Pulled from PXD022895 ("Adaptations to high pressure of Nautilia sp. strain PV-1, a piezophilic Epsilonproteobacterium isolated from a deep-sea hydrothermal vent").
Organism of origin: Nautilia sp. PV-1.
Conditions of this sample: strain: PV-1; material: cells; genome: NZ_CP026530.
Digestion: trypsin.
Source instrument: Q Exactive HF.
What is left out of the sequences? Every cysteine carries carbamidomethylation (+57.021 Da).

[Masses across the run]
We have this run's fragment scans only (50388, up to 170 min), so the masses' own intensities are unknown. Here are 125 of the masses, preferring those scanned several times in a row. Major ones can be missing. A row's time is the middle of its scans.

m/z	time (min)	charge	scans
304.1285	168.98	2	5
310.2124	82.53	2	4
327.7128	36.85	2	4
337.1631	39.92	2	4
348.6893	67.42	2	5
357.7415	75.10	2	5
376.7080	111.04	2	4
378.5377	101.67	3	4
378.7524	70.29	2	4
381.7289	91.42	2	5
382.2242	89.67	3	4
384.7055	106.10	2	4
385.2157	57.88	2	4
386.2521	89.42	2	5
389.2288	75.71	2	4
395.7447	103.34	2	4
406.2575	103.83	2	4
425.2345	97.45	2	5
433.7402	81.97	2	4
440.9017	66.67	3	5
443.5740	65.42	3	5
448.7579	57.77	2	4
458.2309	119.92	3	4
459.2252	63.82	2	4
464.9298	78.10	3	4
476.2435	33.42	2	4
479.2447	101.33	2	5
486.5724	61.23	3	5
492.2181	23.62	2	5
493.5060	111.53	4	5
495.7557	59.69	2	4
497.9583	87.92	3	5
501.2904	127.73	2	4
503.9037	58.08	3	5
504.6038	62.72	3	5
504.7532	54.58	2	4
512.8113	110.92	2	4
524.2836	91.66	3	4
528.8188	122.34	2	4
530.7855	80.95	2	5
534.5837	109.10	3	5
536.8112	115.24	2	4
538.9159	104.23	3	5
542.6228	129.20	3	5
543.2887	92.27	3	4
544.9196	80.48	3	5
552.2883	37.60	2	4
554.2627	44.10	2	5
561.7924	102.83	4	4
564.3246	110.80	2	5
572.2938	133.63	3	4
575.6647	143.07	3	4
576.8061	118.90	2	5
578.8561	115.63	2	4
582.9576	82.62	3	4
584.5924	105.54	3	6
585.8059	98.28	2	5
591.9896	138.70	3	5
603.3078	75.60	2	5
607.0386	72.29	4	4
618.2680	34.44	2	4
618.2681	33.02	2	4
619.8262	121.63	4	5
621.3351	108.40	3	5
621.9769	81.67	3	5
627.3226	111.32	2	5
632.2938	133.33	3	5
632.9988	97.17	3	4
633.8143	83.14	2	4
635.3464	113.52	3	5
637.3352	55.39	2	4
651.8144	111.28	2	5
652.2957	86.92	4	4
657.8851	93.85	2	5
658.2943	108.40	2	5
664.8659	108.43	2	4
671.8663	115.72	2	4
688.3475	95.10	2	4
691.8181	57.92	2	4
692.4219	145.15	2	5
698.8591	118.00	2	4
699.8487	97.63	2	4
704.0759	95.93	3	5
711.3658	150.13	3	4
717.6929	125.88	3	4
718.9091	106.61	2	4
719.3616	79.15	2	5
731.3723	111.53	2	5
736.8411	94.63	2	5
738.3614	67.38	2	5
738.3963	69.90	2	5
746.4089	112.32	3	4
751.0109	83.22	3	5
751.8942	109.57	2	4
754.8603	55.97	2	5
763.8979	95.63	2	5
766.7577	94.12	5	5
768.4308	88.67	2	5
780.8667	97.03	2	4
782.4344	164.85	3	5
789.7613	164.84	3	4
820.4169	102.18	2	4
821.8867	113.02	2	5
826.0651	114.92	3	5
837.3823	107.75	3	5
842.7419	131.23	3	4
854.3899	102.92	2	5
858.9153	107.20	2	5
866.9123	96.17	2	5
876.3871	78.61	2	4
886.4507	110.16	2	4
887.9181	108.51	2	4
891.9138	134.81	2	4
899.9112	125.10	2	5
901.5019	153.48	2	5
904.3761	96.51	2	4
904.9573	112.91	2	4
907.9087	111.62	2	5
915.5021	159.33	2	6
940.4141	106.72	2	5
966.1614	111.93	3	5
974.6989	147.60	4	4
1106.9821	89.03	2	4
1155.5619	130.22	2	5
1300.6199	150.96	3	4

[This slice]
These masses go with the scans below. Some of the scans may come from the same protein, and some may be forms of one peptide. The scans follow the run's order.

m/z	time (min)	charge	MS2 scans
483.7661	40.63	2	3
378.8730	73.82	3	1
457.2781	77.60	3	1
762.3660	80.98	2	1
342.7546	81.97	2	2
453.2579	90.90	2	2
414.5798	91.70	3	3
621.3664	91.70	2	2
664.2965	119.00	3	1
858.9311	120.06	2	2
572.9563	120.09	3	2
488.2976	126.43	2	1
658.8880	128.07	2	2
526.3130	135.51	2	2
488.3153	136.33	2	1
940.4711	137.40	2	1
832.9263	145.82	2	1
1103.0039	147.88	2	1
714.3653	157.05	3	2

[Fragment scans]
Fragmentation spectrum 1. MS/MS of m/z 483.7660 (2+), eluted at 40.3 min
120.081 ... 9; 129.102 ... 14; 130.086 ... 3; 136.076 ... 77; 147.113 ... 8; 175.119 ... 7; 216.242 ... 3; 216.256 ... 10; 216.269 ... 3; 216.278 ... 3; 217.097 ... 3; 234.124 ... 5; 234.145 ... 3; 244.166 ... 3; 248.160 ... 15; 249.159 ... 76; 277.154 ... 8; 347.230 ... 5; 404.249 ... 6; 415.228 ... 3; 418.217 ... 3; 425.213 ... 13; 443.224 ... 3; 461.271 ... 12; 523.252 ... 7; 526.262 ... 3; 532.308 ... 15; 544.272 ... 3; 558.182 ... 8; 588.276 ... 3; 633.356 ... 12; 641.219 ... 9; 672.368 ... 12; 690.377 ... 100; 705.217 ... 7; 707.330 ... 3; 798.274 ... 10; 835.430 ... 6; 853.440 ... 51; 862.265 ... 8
Matched peaks: y1 147.113 | y2 248.160 | y6 532.308 | y7 633.356 | y8 690.377 | y9 853.440 | b2 277.154 | y1-H2O 129.102 | y1-NH3 130.086 | y8-H2O 672.368 | y9-H2O 835.430 | y9-H2O^2 418.217 | b7-H2O 588.276 | a2 249.159 | immonium Y 136.076
What it could be:
#1 IYGTGGGITK [0.99]

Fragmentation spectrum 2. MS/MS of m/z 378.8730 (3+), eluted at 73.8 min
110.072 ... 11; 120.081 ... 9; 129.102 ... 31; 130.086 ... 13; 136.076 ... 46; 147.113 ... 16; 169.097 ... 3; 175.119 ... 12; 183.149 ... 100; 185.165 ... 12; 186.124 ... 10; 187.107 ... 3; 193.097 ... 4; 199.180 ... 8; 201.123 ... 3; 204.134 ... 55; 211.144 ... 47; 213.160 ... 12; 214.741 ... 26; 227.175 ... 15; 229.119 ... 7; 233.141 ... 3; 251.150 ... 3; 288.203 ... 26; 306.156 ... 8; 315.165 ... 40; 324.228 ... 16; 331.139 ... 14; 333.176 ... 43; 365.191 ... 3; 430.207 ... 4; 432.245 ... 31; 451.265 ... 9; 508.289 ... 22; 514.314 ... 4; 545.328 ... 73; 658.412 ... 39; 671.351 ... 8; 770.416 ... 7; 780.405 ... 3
Matched peaks: y1 175.119 | y2 288.203 | y3 451.265 | y4 508.289 | y5 671.351 | y6 770.416 | b3 365.191 | immonium H 110.072 | immonium Y 136.076
What it could be:
#1 NIHVYGYLR [0.90]

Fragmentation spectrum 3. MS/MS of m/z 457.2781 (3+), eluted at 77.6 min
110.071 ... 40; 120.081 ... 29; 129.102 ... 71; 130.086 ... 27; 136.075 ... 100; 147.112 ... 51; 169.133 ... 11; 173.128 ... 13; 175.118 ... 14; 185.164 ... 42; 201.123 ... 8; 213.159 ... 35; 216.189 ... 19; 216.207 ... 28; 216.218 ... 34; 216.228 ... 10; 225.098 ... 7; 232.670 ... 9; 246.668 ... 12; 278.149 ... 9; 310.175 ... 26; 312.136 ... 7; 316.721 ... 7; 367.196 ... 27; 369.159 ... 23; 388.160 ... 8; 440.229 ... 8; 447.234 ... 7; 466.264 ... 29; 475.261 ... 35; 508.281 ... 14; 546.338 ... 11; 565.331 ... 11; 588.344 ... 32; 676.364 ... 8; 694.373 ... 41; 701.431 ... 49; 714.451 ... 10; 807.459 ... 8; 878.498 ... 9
Matched peaks: y1 147.112 | y2 310.175 | y3 367.196 | y4 466.264 | y5 565.331 | y6 694.373 | y7 807.459 | y8 878.498 | y9^2 508.281 | b4^2 246.668 | y1-H2O 129.102 | y1-NH3 130.086 | y6-H2O 676.364 | b3-H2O^2 169.133 | b5-NH3 546.338 | immonium H 110.071 | immonium Y 136.075
What it could be:
#1 KLLHAIEVVGYK [0.99]

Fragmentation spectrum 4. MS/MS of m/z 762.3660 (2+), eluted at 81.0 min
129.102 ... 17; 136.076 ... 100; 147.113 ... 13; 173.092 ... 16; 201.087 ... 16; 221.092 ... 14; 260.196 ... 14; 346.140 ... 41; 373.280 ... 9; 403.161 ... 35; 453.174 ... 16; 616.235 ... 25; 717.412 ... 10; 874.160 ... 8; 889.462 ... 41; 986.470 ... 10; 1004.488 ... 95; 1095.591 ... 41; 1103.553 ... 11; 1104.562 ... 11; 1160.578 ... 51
Matched peaks: y1 147.113 | y2 260.196 | y3 373.280 | y6 717.412 | y8 889.462 | y9 1004.488 | y10 1103.553 | y11 1160.578 | b2 201.087 | y1-H2O 129.102 | y9-H2O 986.470 | b3-H2O 346.140 | b4-H2O 403.161 | a2 173.092 | int(YG) 221.092 | immonium Y 136.076 | y10 M+1 1104.562
What it could be:
#1 EAYGVDGDNETLLK [0.99]

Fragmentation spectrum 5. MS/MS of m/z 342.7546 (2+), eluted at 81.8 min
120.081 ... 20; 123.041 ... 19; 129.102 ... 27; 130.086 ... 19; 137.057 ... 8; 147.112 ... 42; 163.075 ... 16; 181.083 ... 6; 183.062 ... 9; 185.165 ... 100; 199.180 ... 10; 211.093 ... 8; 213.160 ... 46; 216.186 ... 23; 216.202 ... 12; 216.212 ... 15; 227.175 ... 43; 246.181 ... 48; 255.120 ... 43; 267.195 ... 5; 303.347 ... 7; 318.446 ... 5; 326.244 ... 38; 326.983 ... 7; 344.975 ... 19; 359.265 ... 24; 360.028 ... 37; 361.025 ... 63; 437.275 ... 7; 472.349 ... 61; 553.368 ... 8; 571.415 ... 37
Matched peaks: nothing assigned
What it could be: unknown

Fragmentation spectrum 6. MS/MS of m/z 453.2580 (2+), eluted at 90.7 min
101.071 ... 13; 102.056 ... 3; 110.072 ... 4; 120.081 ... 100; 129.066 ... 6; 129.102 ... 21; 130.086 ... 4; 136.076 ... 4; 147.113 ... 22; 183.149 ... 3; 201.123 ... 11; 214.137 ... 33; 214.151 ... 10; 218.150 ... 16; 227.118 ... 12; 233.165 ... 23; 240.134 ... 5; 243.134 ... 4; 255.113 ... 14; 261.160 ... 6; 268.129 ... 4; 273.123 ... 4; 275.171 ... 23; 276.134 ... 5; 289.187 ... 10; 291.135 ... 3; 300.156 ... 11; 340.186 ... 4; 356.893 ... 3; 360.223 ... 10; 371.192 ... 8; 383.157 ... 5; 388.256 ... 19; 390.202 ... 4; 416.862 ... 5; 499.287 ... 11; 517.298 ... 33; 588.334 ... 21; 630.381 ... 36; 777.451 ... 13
Matched peaks: y1 147.113 | y2 218.150 | y3 275.171 | y4 388.256 | y5 517.298 | y6 630.381 | y7 777.451 | b2 129.066 | b3 276.134 | y1-H2O 129.102 | y1-NH3 130.086 | y2-NH3 201.123 | y5-H2O 499.287 | a2 101.071 | int(FL-CO) 233.165 | int(LE) 243.134 | int(FL) 261.160 | int(EIG) 300.156 | int(EIGA) 371.192 | int(FLE) 390.202 | immonium E 102.056 | immonium F 120.081
What it could be:
#1 GAFLEIGAK [0.99]

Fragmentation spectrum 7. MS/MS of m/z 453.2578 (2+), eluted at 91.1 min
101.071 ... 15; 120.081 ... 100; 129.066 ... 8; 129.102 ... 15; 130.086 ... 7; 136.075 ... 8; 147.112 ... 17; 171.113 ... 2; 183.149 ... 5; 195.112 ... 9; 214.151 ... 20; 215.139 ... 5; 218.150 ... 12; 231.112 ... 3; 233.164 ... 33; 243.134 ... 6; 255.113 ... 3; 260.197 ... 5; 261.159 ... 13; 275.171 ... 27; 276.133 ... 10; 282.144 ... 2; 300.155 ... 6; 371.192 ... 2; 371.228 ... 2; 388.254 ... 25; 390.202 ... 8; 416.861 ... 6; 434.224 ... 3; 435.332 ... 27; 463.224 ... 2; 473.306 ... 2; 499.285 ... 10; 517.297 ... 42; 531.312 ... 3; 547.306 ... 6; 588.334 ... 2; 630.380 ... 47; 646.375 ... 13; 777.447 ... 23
Same precursor as scan 6 and at about the same time. Recurring here: scan 6's b3, y1, y2, y3, y4, y5, y6 and y7.
Matched peaks: y1 147.112 | y2 218.150 | y3 275.171 | y4 388.254 | y5 517.297 | y6 630.380 | y7 777.447 | b2 129.066 | b3 276.133 | y1-H2O 129.102 | y1-NH3 130.086 | y4-NH3 371.228 | y5-H2O 499.285 | a2 101.071 | int(IG) 171.113 | int(LE-CO) 215.139 | int(FL-CO) 233.164 | int(LE) 243.134 | int(FL) 261.159 | int(EIG-H2O) 282.144 | int(EIG) 300.155 | int(EIGA) 371.192 | int(FLE) 390.202 | immonium F 120.081
What it could be:
#1 GAFLEIGAK [0.99]

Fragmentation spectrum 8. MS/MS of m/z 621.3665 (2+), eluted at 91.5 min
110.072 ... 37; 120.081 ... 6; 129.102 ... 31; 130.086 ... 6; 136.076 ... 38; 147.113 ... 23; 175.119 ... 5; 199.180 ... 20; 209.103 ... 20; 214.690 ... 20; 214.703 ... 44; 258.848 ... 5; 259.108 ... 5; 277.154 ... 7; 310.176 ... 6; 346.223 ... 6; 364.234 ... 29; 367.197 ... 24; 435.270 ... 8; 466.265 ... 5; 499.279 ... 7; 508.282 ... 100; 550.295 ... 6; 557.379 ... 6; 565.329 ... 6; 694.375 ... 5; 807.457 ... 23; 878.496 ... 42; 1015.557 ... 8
Against scan 3, the neutral mass is about 128.09 Da lighter. Shared peaks include that scan's y2, y3, y4, y5, y6, y7, y8 and y9^2.
Matched peaks: y1 147.113 | y2 310.176 | y3 367.197 | y4 466.265 | y5 565.329 | y6 694.375 | y7 807.457 | y8 878.496 | y9 1015.557 | y9^2 508.282 | b3 364.234 | b4 435.270 | y1-H2O 129.102 | y1-NH3 130.086 | y9-H2O^2 499.279 | b3-H2O 346.223 | a2 199.180 | int(HA) 209.103 | immonium H 110.072 | immonium Y 136.076
What it could be:
#1 LLHAIEVVGYK [0.99]

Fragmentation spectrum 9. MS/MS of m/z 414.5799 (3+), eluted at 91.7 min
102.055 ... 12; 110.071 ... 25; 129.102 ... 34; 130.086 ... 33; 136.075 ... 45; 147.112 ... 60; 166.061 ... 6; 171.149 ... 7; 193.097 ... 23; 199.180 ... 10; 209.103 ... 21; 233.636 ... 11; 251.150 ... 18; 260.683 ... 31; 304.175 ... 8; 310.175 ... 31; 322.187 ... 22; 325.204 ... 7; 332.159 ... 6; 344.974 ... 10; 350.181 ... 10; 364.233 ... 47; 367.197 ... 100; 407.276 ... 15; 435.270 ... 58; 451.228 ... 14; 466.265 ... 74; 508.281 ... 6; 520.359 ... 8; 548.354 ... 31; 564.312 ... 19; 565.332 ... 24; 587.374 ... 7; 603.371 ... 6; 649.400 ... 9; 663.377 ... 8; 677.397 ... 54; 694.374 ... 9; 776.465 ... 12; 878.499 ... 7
Same neutral mass as scan 8, in a different charge state and at about the same time. The peaks in common include scan 8's y1, y2, y3, y4, y5, y6, y8 and y9^2.
Matched peaks: y1 147.112 | y2 310.175 | y3 367.197 | y4 466.265 | y4^2 233.636 | y5 565.332 | y6 694.374 | y8 878.499 | y9^2 508.281 | b3 364.233 | b4 435.270 | b5 548.354 | b6 677.397 | b7 776.465 | y1-H2O 129.102 | y1-NH3 130.086 | a2 199.180 | a4 407.276 | a5 520.359 | a6 649.400 | int(HA) 209.103 | int(LH) 251.150 | int(LHA) 322.187 | int(HAIE) 451.228 | immonium E 102.055 | immonium H 110.071 | immonium Y 136.075
What it could be:
#1 LLHAIEVVGYK [0.99]

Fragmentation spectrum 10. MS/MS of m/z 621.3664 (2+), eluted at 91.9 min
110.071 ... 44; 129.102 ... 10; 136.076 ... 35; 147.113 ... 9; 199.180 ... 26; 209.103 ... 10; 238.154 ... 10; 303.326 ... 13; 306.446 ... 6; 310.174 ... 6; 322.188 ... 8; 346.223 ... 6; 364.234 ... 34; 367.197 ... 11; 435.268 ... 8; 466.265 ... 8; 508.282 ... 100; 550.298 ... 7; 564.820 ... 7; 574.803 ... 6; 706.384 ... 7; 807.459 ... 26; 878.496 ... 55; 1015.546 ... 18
Same precursor as scan 8 and at about the same time. The peaks in common include that scan's y1, y2, y3, y4, y7, y8, y9 and y9^2.
Matched peaks: y1 147.113 | y2 310.174 | y3 367.197 | y4 466.265 | y7 807.459 | y8 878.496 | y9 1015.546 | y9^2 508.282 | y10^2 564.820 | b3 364.234 | b4 435.268 | y1-H2O 129.102 | b3-H2O 346.223 | a2 199.180 | int(HA) 209.103 | int(LHA) 322.188 | immonium H 110.071 | immonium Y 136.076
What it could be:
#1 LLHAIEVVGYK [0.99]

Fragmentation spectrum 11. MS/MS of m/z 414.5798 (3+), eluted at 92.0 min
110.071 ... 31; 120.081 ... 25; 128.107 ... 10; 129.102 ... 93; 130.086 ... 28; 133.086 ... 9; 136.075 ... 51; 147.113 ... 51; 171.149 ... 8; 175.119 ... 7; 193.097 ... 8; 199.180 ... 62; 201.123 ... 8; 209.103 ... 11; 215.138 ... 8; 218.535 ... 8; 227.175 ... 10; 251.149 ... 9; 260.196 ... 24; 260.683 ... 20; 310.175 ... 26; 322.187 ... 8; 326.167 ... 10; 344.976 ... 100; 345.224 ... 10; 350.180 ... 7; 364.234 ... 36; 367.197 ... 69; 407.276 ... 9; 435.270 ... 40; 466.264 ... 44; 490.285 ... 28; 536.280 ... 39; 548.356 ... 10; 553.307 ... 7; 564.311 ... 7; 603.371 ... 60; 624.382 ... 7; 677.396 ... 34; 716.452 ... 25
The same precursor as scan 9 and at about the same time. Recurring here: scan 9's b3, b4, b5, b6, y1, y2, y3 and y4.
Matched peaks: y1 147.113 | y2 310.175 | y3 367.197 | y4 466.264 | b2 227.175 | b3 364.234 | b4 435.270 | b5 548.356 | b6 677.396 | y1-H2O 129.102 | y1-NH3 130.086 | a2 199.180 | a4 407.276 | int(HA) 209.103 | int(LH) 251.149 | int(LHA) 322.187 | immonium H 110.071 | immonium Y 136.075
What it could be:
#1 LLHAIEVVGYK [0.99]

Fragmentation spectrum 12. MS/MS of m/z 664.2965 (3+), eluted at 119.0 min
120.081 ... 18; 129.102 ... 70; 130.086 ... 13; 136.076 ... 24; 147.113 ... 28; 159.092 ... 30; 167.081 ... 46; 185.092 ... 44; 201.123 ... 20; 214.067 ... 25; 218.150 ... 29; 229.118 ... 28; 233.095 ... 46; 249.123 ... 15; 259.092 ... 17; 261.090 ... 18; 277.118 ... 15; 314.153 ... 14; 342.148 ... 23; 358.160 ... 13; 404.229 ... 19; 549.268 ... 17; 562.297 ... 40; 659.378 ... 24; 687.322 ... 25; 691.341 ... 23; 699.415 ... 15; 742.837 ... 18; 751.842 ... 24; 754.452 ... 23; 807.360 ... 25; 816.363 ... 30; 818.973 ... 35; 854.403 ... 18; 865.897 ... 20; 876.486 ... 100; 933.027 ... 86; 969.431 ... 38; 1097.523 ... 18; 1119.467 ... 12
Matched peaks: nothing assigned
What it could be: not identified

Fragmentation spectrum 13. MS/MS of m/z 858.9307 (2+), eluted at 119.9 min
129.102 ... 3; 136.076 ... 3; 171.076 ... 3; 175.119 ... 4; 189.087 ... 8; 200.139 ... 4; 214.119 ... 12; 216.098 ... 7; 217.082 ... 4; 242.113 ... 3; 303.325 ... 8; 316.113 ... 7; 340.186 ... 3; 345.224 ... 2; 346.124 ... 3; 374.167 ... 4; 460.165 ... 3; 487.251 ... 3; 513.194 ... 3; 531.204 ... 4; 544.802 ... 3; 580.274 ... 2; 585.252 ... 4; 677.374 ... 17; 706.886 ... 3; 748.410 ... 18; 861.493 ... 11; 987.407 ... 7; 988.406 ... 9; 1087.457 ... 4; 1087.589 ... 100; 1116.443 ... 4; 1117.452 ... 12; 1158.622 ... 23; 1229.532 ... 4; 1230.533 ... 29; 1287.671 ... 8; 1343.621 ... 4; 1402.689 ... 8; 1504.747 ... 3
Matched peaks: y1 175.119 | y3 345.224 | y6 677.374 | y7 748.410 | y8 861.493 | y10 1087.589 | y11 1158.622 | y12 1287.671 | y13 1402.689 | b2 214.119 | int(TD-CO) 189.087 | int(NT) 216.098 | int(TD) 217.082 | int(DEA) 316.113 | int(PEI) 340.186 | int(TDE) 346.124 | int(NTDE) 460.165
What it could be:
#1 VNTDEAPEIAGQFGIR [0.99]

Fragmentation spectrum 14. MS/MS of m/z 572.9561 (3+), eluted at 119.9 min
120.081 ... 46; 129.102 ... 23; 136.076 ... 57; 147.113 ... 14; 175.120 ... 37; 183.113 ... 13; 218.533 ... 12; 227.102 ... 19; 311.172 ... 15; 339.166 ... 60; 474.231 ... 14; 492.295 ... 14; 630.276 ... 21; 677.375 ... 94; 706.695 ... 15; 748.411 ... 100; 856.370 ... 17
The same neutral mass as scan 13, in a different charge state and at about the same time. Recurring here: scan 13's y1, y6 and y7.
Matched peaks: y1 175.120 | y4 492.295 | y6 677.375 | y7 748.411 | b6 630.276 | b8 856.370 | int(PE) 227.102 | immonium F 120.081
What it could be:
#1 VNTDEAPEIAGQFGIR [0.90]

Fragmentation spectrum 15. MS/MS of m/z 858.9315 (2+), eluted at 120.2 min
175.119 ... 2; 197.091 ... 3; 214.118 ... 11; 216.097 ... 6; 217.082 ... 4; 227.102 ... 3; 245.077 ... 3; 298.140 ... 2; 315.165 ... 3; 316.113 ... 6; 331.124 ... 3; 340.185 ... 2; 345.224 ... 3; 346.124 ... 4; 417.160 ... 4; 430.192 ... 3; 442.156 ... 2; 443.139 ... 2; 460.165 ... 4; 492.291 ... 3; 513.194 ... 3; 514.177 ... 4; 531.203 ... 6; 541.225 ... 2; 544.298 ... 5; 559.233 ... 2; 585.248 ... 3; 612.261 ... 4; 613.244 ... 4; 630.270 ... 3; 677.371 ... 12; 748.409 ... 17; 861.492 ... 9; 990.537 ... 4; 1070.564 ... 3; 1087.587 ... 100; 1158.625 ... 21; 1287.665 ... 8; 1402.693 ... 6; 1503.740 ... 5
Same precursor as scan 13 and at about the same time. The peaks in common include that scan's y3, y6, y7, y8, y10, y11, y12 and y13.
Matched peaks: y1 175.119 | y3 345.224 | y4 492.291 | y6 677.371 | y7 748.409 | y8 861.492 | y9 990.537 | y10 1087.587 | y10^2 544.298 | y11 1158.625 | y12 1287.665 | y13 1402.693 | y14 1503.740 | b2 214.118 | b3 315.165 | b4 430.192 | b5 559.233 | b6 630.270 | y10-NH3 1070.564 | b2-NH3 197.091 | b3-NH3 298.140 | b5-H2O 541.225 | b6-H2O 612.261 | b6-NH3 613.244 | int(NT) 216.097 | int(TD) 217.082 | int(PE) 227.102 | int(DE) 245.077 | int(DEA) 316.113 | int(NTD) 331.124 | int(PEI) 340.185 | int(TDE) 346.124 | int(TDEA) 417.160 | int(NTDE) 460.165
What it could be:
#1 VNTDEAPEIAGQFGIR [0.99]

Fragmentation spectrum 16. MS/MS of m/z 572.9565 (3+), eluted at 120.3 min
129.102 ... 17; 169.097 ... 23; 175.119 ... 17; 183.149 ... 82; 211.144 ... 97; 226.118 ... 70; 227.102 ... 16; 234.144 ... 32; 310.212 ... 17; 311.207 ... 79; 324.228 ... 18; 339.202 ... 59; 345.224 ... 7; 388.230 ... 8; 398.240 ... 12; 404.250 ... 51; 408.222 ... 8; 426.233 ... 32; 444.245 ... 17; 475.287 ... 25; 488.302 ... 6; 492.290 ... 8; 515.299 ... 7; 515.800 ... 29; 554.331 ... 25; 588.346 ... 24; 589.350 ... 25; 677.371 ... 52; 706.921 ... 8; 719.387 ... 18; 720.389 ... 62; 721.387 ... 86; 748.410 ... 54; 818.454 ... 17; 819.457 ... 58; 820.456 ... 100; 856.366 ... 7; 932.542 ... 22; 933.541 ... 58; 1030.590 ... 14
Same neutral mass as scan 15, at another charge and at about the same time. Recurring here: scan 15's y1, y3, y4, y6 and y7.
Matched peaks: y1 175.119 | y3 345.224 | y4 492.290 | y6 677.371 | y7 748.410 | b8 856.366
What it could be:
#1 VNTDEAPEIAGQFGIR [0.90]

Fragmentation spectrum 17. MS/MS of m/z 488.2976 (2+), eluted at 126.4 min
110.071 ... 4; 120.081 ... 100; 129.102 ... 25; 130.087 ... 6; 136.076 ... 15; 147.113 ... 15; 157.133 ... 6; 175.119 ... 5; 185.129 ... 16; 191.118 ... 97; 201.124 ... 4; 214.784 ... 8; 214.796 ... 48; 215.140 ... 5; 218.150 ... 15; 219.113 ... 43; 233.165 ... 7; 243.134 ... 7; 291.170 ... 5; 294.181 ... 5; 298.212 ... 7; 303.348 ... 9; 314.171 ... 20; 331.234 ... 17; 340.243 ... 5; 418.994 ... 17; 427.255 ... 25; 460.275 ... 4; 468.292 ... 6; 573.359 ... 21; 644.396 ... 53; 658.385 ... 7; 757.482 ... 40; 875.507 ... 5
Matched peaks: y1 147.113 | y2 218.150 | y3 331.234 | y4 460.275 | y5 573.359 | y6 644.396 | y7 757.482 | b2 219.113 | y1-H2O 129.102 | y1-NH3 130.087 | y2-NH3 201.124 | a2 191.118 | int(LA-CO) 157.133 | int(LA) 185.129 | int(LE-CO) 215.140 | int(LE) 243.134 | int(LAL) 298.212 | int(ALE) 314.171 | int(LALE) 427.255 | immonium F 120.081
What it could be:
#1 AFLALEIAK [0.99]

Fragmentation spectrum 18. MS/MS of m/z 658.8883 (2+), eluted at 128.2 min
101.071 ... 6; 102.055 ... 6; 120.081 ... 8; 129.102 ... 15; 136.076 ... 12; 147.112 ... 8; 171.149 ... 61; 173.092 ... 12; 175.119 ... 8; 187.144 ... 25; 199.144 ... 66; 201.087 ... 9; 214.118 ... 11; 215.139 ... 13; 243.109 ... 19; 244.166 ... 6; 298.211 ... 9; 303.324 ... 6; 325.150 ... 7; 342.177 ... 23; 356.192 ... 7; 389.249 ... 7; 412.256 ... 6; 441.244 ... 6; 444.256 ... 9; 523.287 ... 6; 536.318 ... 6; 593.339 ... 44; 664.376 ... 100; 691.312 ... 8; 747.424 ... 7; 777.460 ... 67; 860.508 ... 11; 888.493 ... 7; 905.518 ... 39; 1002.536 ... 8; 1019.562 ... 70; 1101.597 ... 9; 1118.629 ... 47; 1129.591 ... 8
Matched peaks: nothing assigned
What it could be: unassigned

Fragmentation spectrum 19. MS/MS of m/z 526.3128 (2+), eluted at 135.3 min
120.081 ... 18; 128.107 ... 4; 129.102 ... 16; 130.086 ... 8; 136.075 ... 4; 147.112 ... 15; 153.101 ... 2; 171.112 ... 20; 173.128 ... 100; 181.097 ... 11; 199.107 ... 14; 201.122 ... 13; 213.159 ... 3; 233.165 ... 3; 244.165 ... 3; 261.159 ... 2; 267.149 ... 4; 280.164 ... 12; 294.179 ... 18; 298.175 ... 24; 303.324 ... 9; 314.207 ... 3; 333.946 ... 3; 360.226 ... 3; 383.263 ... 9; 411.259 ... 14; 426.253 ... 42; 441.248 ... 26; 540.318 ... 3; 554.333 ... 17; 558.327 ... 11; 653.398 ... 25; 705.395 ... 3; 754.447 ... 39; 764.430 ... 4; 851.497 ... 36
Matched peaks: y1 147.112 | y2 294.179 | y3 441.248 | y4 554.333 | y5 653.398 | y6 754.447 | y7 851.497 | y7^2 426.253 | b2 201.122 | b3 298.175 | y1-H2O 129.102 | y1-NH3 130.086 | b3-H2O 280.164 | a2 173.128 | int(PT-CO) 171.112 | int(PT-H2O) 181.097 | int(PT) 199.107 | int(VI) 213.159 | int(IF-CO) 233.165 | int(IF) 261.159 | int(TVI) 314.207 | int(VIF) 360.226 | int(IPTV) 411.259 | int(PTVIF) 558.327 | int(PTVIFF) 705.395 | immonium F 120.081
What it could be:
#1 SIPTVIFFK [0.99]

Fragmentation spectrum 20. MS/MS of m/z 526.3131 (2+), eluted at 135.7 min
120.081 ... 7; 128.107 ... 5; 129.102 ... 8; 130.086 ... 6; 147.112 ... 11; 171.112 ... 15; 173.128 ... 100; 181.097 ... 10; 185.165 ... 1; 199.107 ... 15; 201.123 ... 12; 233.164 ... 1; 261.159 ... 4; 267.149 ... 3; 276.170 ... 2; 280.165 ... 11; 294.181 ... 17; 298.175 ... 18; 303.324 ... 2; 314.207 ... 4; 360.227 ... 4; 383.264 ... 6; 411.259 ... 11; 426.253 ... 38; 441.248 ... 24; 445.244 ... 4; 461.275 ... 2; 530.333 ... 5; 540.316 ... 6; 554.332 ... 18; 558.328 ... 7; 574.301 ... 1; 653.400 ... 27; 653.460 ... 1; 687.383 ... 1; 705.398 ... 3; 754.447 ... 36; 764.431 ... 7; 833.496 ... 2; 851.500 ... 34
The same precursor as scan 19 and at about the same time. The peaks in common include scan 19's y1, y2, y3, y4, y5, y6, y7 and y7^2.
Matched peaks: y1 147.112 | y2 294.181 | y3 441.248 | y4 554.332 | y5 653.400 | y6 754.447 | y7 851.500 | y7^2 426.253 | b2 201.123 | b3 298.175 | y1-H2O 129.102 | y1-NH3 130.086 | y2-H2O 276.170 | y7-H2O 833.496 | b3-H2O 280.165 | a2 173.128 | int(PT-CO) 171.112 | int(PT-H2O) 181.097 | int(PT) 199.107 | int(IF-CO) 233.164 | int(IF) 261.159 | int(TVI) 314.207 | int(VIF) 360.227 | int(IPTV) 411.259 | int(TVIF) 461.275 | int(PTVIF) 558.328 | int(PTVIFF) 705.398 | immonium F 120.081
What it could be:
#1 SIPTVIFFK [0.99]

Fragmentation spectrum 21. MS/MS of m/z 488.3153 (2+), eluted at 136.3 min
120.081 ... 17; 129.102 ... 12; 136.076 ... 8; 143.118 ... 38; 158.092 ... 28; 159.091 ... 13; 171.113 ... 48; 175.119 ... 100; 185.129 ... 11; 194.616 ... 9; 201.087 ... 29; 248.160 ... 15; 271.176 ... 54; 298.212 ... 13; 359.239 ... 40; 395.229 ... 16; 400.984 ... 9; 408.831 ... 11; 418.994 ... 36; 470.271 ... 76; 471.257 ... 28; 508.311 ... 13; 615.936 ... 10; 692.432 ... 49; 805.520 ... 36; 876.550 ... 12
Matched peaks: y2 248.160 | y3 395.229 | y4 508.311 | y6 692.432 | y7 805.520 | y8 876.550 | b2 171.113 | y1-H2O 129.102 | a2 143.118 | int(LAL) 298.212 | immonium F 120.081
What it could be:
#1 VALALLFTK [0.99]

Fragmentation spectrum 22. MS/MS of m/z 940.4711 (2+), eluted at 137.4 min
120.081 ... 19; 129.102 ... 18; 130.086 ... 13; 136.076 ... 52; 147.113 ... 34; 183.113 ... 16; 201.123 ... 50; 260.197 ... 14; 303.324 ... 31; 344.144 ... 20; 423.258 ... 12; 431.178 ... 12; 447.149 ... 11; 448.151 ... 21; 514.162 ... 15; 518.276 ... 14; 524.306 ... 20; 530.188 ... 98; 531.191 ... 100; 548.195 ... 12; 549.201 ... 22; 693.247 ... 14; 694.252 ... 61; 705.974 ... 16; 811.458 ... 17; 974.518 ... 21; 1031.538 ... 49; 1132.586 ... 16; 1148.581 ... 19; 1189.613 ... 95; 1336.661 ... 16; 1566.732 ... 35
Matched peaks: y1 147.113 | y2 260.197 | y3 423.258 | y4 524.306 | y7 811.458 | y8 974.518 | y9 1031.538 | y10 1132.586 | y11 1189.613 | y14 1566.732 | b2 201.123 | y1-H2O 129.102 | y1-NH3 130.086 | b2-H2O 183.113 | int(IDD) 344.144 | int(SIDD) 431.178 | immonium F 120.081 | immonium Y 136.076
What it could be:
#1 LSIDDFGTGYSSLTYLK [0.99]

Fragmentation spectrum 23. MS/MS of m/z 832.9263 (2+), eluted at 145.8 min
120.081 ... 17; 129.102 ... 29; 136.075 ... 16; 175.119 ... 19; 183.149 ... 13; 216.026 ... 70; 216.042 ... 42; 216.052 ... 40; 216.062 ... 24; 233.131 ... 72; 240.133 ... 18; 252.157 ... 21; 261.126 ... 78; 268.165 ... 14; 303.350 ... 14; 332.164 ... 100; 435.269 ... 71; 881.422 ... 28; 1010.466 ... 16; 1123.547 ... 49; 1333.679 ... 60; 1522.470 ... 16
Matched peaks: y7 881.422 | y8 1010.466 | y9 1123.547 | y11 1333.679 | b2 261.126 | b3 332.164 | y1-H2O 129.102 | b3-CH4SO 268.165 | a2 233.131 | immonium Y 136.075
What it could be:
#1 M[+15.9949]IAPIIEELAEEYK [0.90]

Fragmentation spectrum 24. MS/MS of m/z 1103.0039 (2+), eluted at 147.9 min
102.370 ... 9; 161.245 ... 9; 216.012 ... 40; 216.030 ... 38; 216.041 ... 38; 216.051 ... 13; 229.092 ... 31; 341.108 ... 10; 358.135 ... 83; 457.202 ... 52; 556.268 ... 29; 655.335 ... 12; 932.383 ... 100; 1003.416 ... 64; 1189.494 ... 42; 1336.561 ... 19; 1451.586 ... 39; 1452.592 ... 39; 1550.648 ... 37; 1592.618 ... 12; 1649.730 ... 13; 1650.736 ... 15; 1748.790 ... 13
Matched peaks: y7 932.383 | y8 1003.416 | y9 1189.494 | y10 1336.561 | y11 1451.586 | y12 1550.648 | y13 1649.730 | y14 1748.790 | b2 229.092 | b3 358.135 | b4 457.202 | b5 556.268 | b6 655.335 | b3-NH3 341.108 | y11 M+1 1452.592 | y13 M+1 1650.736
What it could be:
#1 NNEVVVVDFWAPWCGPCR [0.99]

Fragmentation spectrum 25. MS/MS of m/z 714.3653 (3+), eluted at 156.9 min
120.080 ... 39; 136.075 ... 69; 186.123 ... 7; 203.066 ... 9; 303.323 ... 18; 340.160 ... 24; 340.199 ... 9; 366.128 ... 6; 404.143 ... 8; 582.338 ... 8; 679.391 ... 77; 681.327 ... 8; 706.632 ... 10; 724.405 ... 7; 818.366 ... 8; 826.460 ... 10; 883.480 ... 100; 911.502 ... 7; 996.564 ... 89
Matched peaks: nothing assigned
What it could be: no peptide assigned

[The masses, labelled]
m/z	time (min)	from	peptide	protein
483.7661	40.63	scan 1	IYGTGGGITK	Outer membrane protein (B9L7H0)
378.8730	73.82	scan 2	NIHVYGYLR	Abc transport system ATP-binding protein (B9L9U7)
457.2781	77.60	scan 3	KLLHAIEVVGYK	Periplasmic mercuric ion binding protein (B9L5P4)
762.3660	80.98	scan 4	EAYGVDGDNETLLK	Outer membrane protein (B9L7H0)
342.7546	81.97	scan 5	unassigned	-
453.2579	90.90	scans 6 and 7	GAFLEIGAK	Outer membrane protein (B9L7H0)
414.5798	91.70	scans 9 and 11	LLHAIEVVGYK	Periplasmic mercuric ion binding protein (B9L5P4)
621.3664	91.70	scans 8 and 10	LLHAIEVVGYK	Periplasmic mercuric ion binding protein (B9L5P4)
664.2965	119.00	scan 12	unassigned	-
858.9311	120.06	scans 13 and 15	VNTDEAPEIAGQFGIR	trx
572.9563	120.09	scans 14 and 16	VNTDEAPEIAGQFGIR	trx
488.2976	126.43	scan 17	AFLALEIAK	Sensory box sensor/ggdef/eal domain protein (B9L6X7)
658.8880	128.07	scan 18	unassigned	-
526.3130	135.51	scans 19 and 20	SIPTVIFFK	trx
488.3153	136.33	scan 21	VALALLFTK	Abc transport system ATP-binding protein (B9L9U7)
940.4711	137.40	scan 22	LSIDDFGTGYSSLTYLK	Sensory box sensor/ggdef/eal domain protein (B9L6X7)
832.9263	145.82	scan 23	M[+15.9949]IAPIIEELAEEYK	trx
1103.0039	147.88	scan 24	NNEVVVVDFWAPWCGPCR	trx
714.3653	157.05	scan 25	unassigned	-

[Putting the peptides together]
- Scans 1, 4, 6 and 7: 3 peptides of Outer membrane protein (NAMH_0141, B9L7H0, Nautilia profundicola). These scans cover residues 162-171, 242-255 and 258-266 of its 267 residues.
- Scans 2 and 21: 2 peptides of Abc transport system ATP-binding protein (NAMH_1005, B9L9U7, Nautilia profundicola). These scans cover residues 429-437 and 461-469 of its 646 residues.
- Scans 3, 8, 9, 10 and 11: 2 peptides of Periplasmic mercuric ion binding protein (NAMH_1289, B9L5P4, Nautilia profundicola). These scans cover residues 72-83 of its 93 residues.
- Scans 13, 14, 15, 16, 19, 20, 23 and 24: 4 peptides of Thioredoxin (trx, B9L6C3, Nautilia profundicola). These scans cover residues 16-47 and 56-80 of its 106 residues.
- Scans 17 and 22: 2 peptides of Sensory box sensor/ggdef/eal domain protein (NAMH_1735, B9L6X7, Nautilia profundicola). These scans cover residues 553-561 and 723-739 of its 826 residues.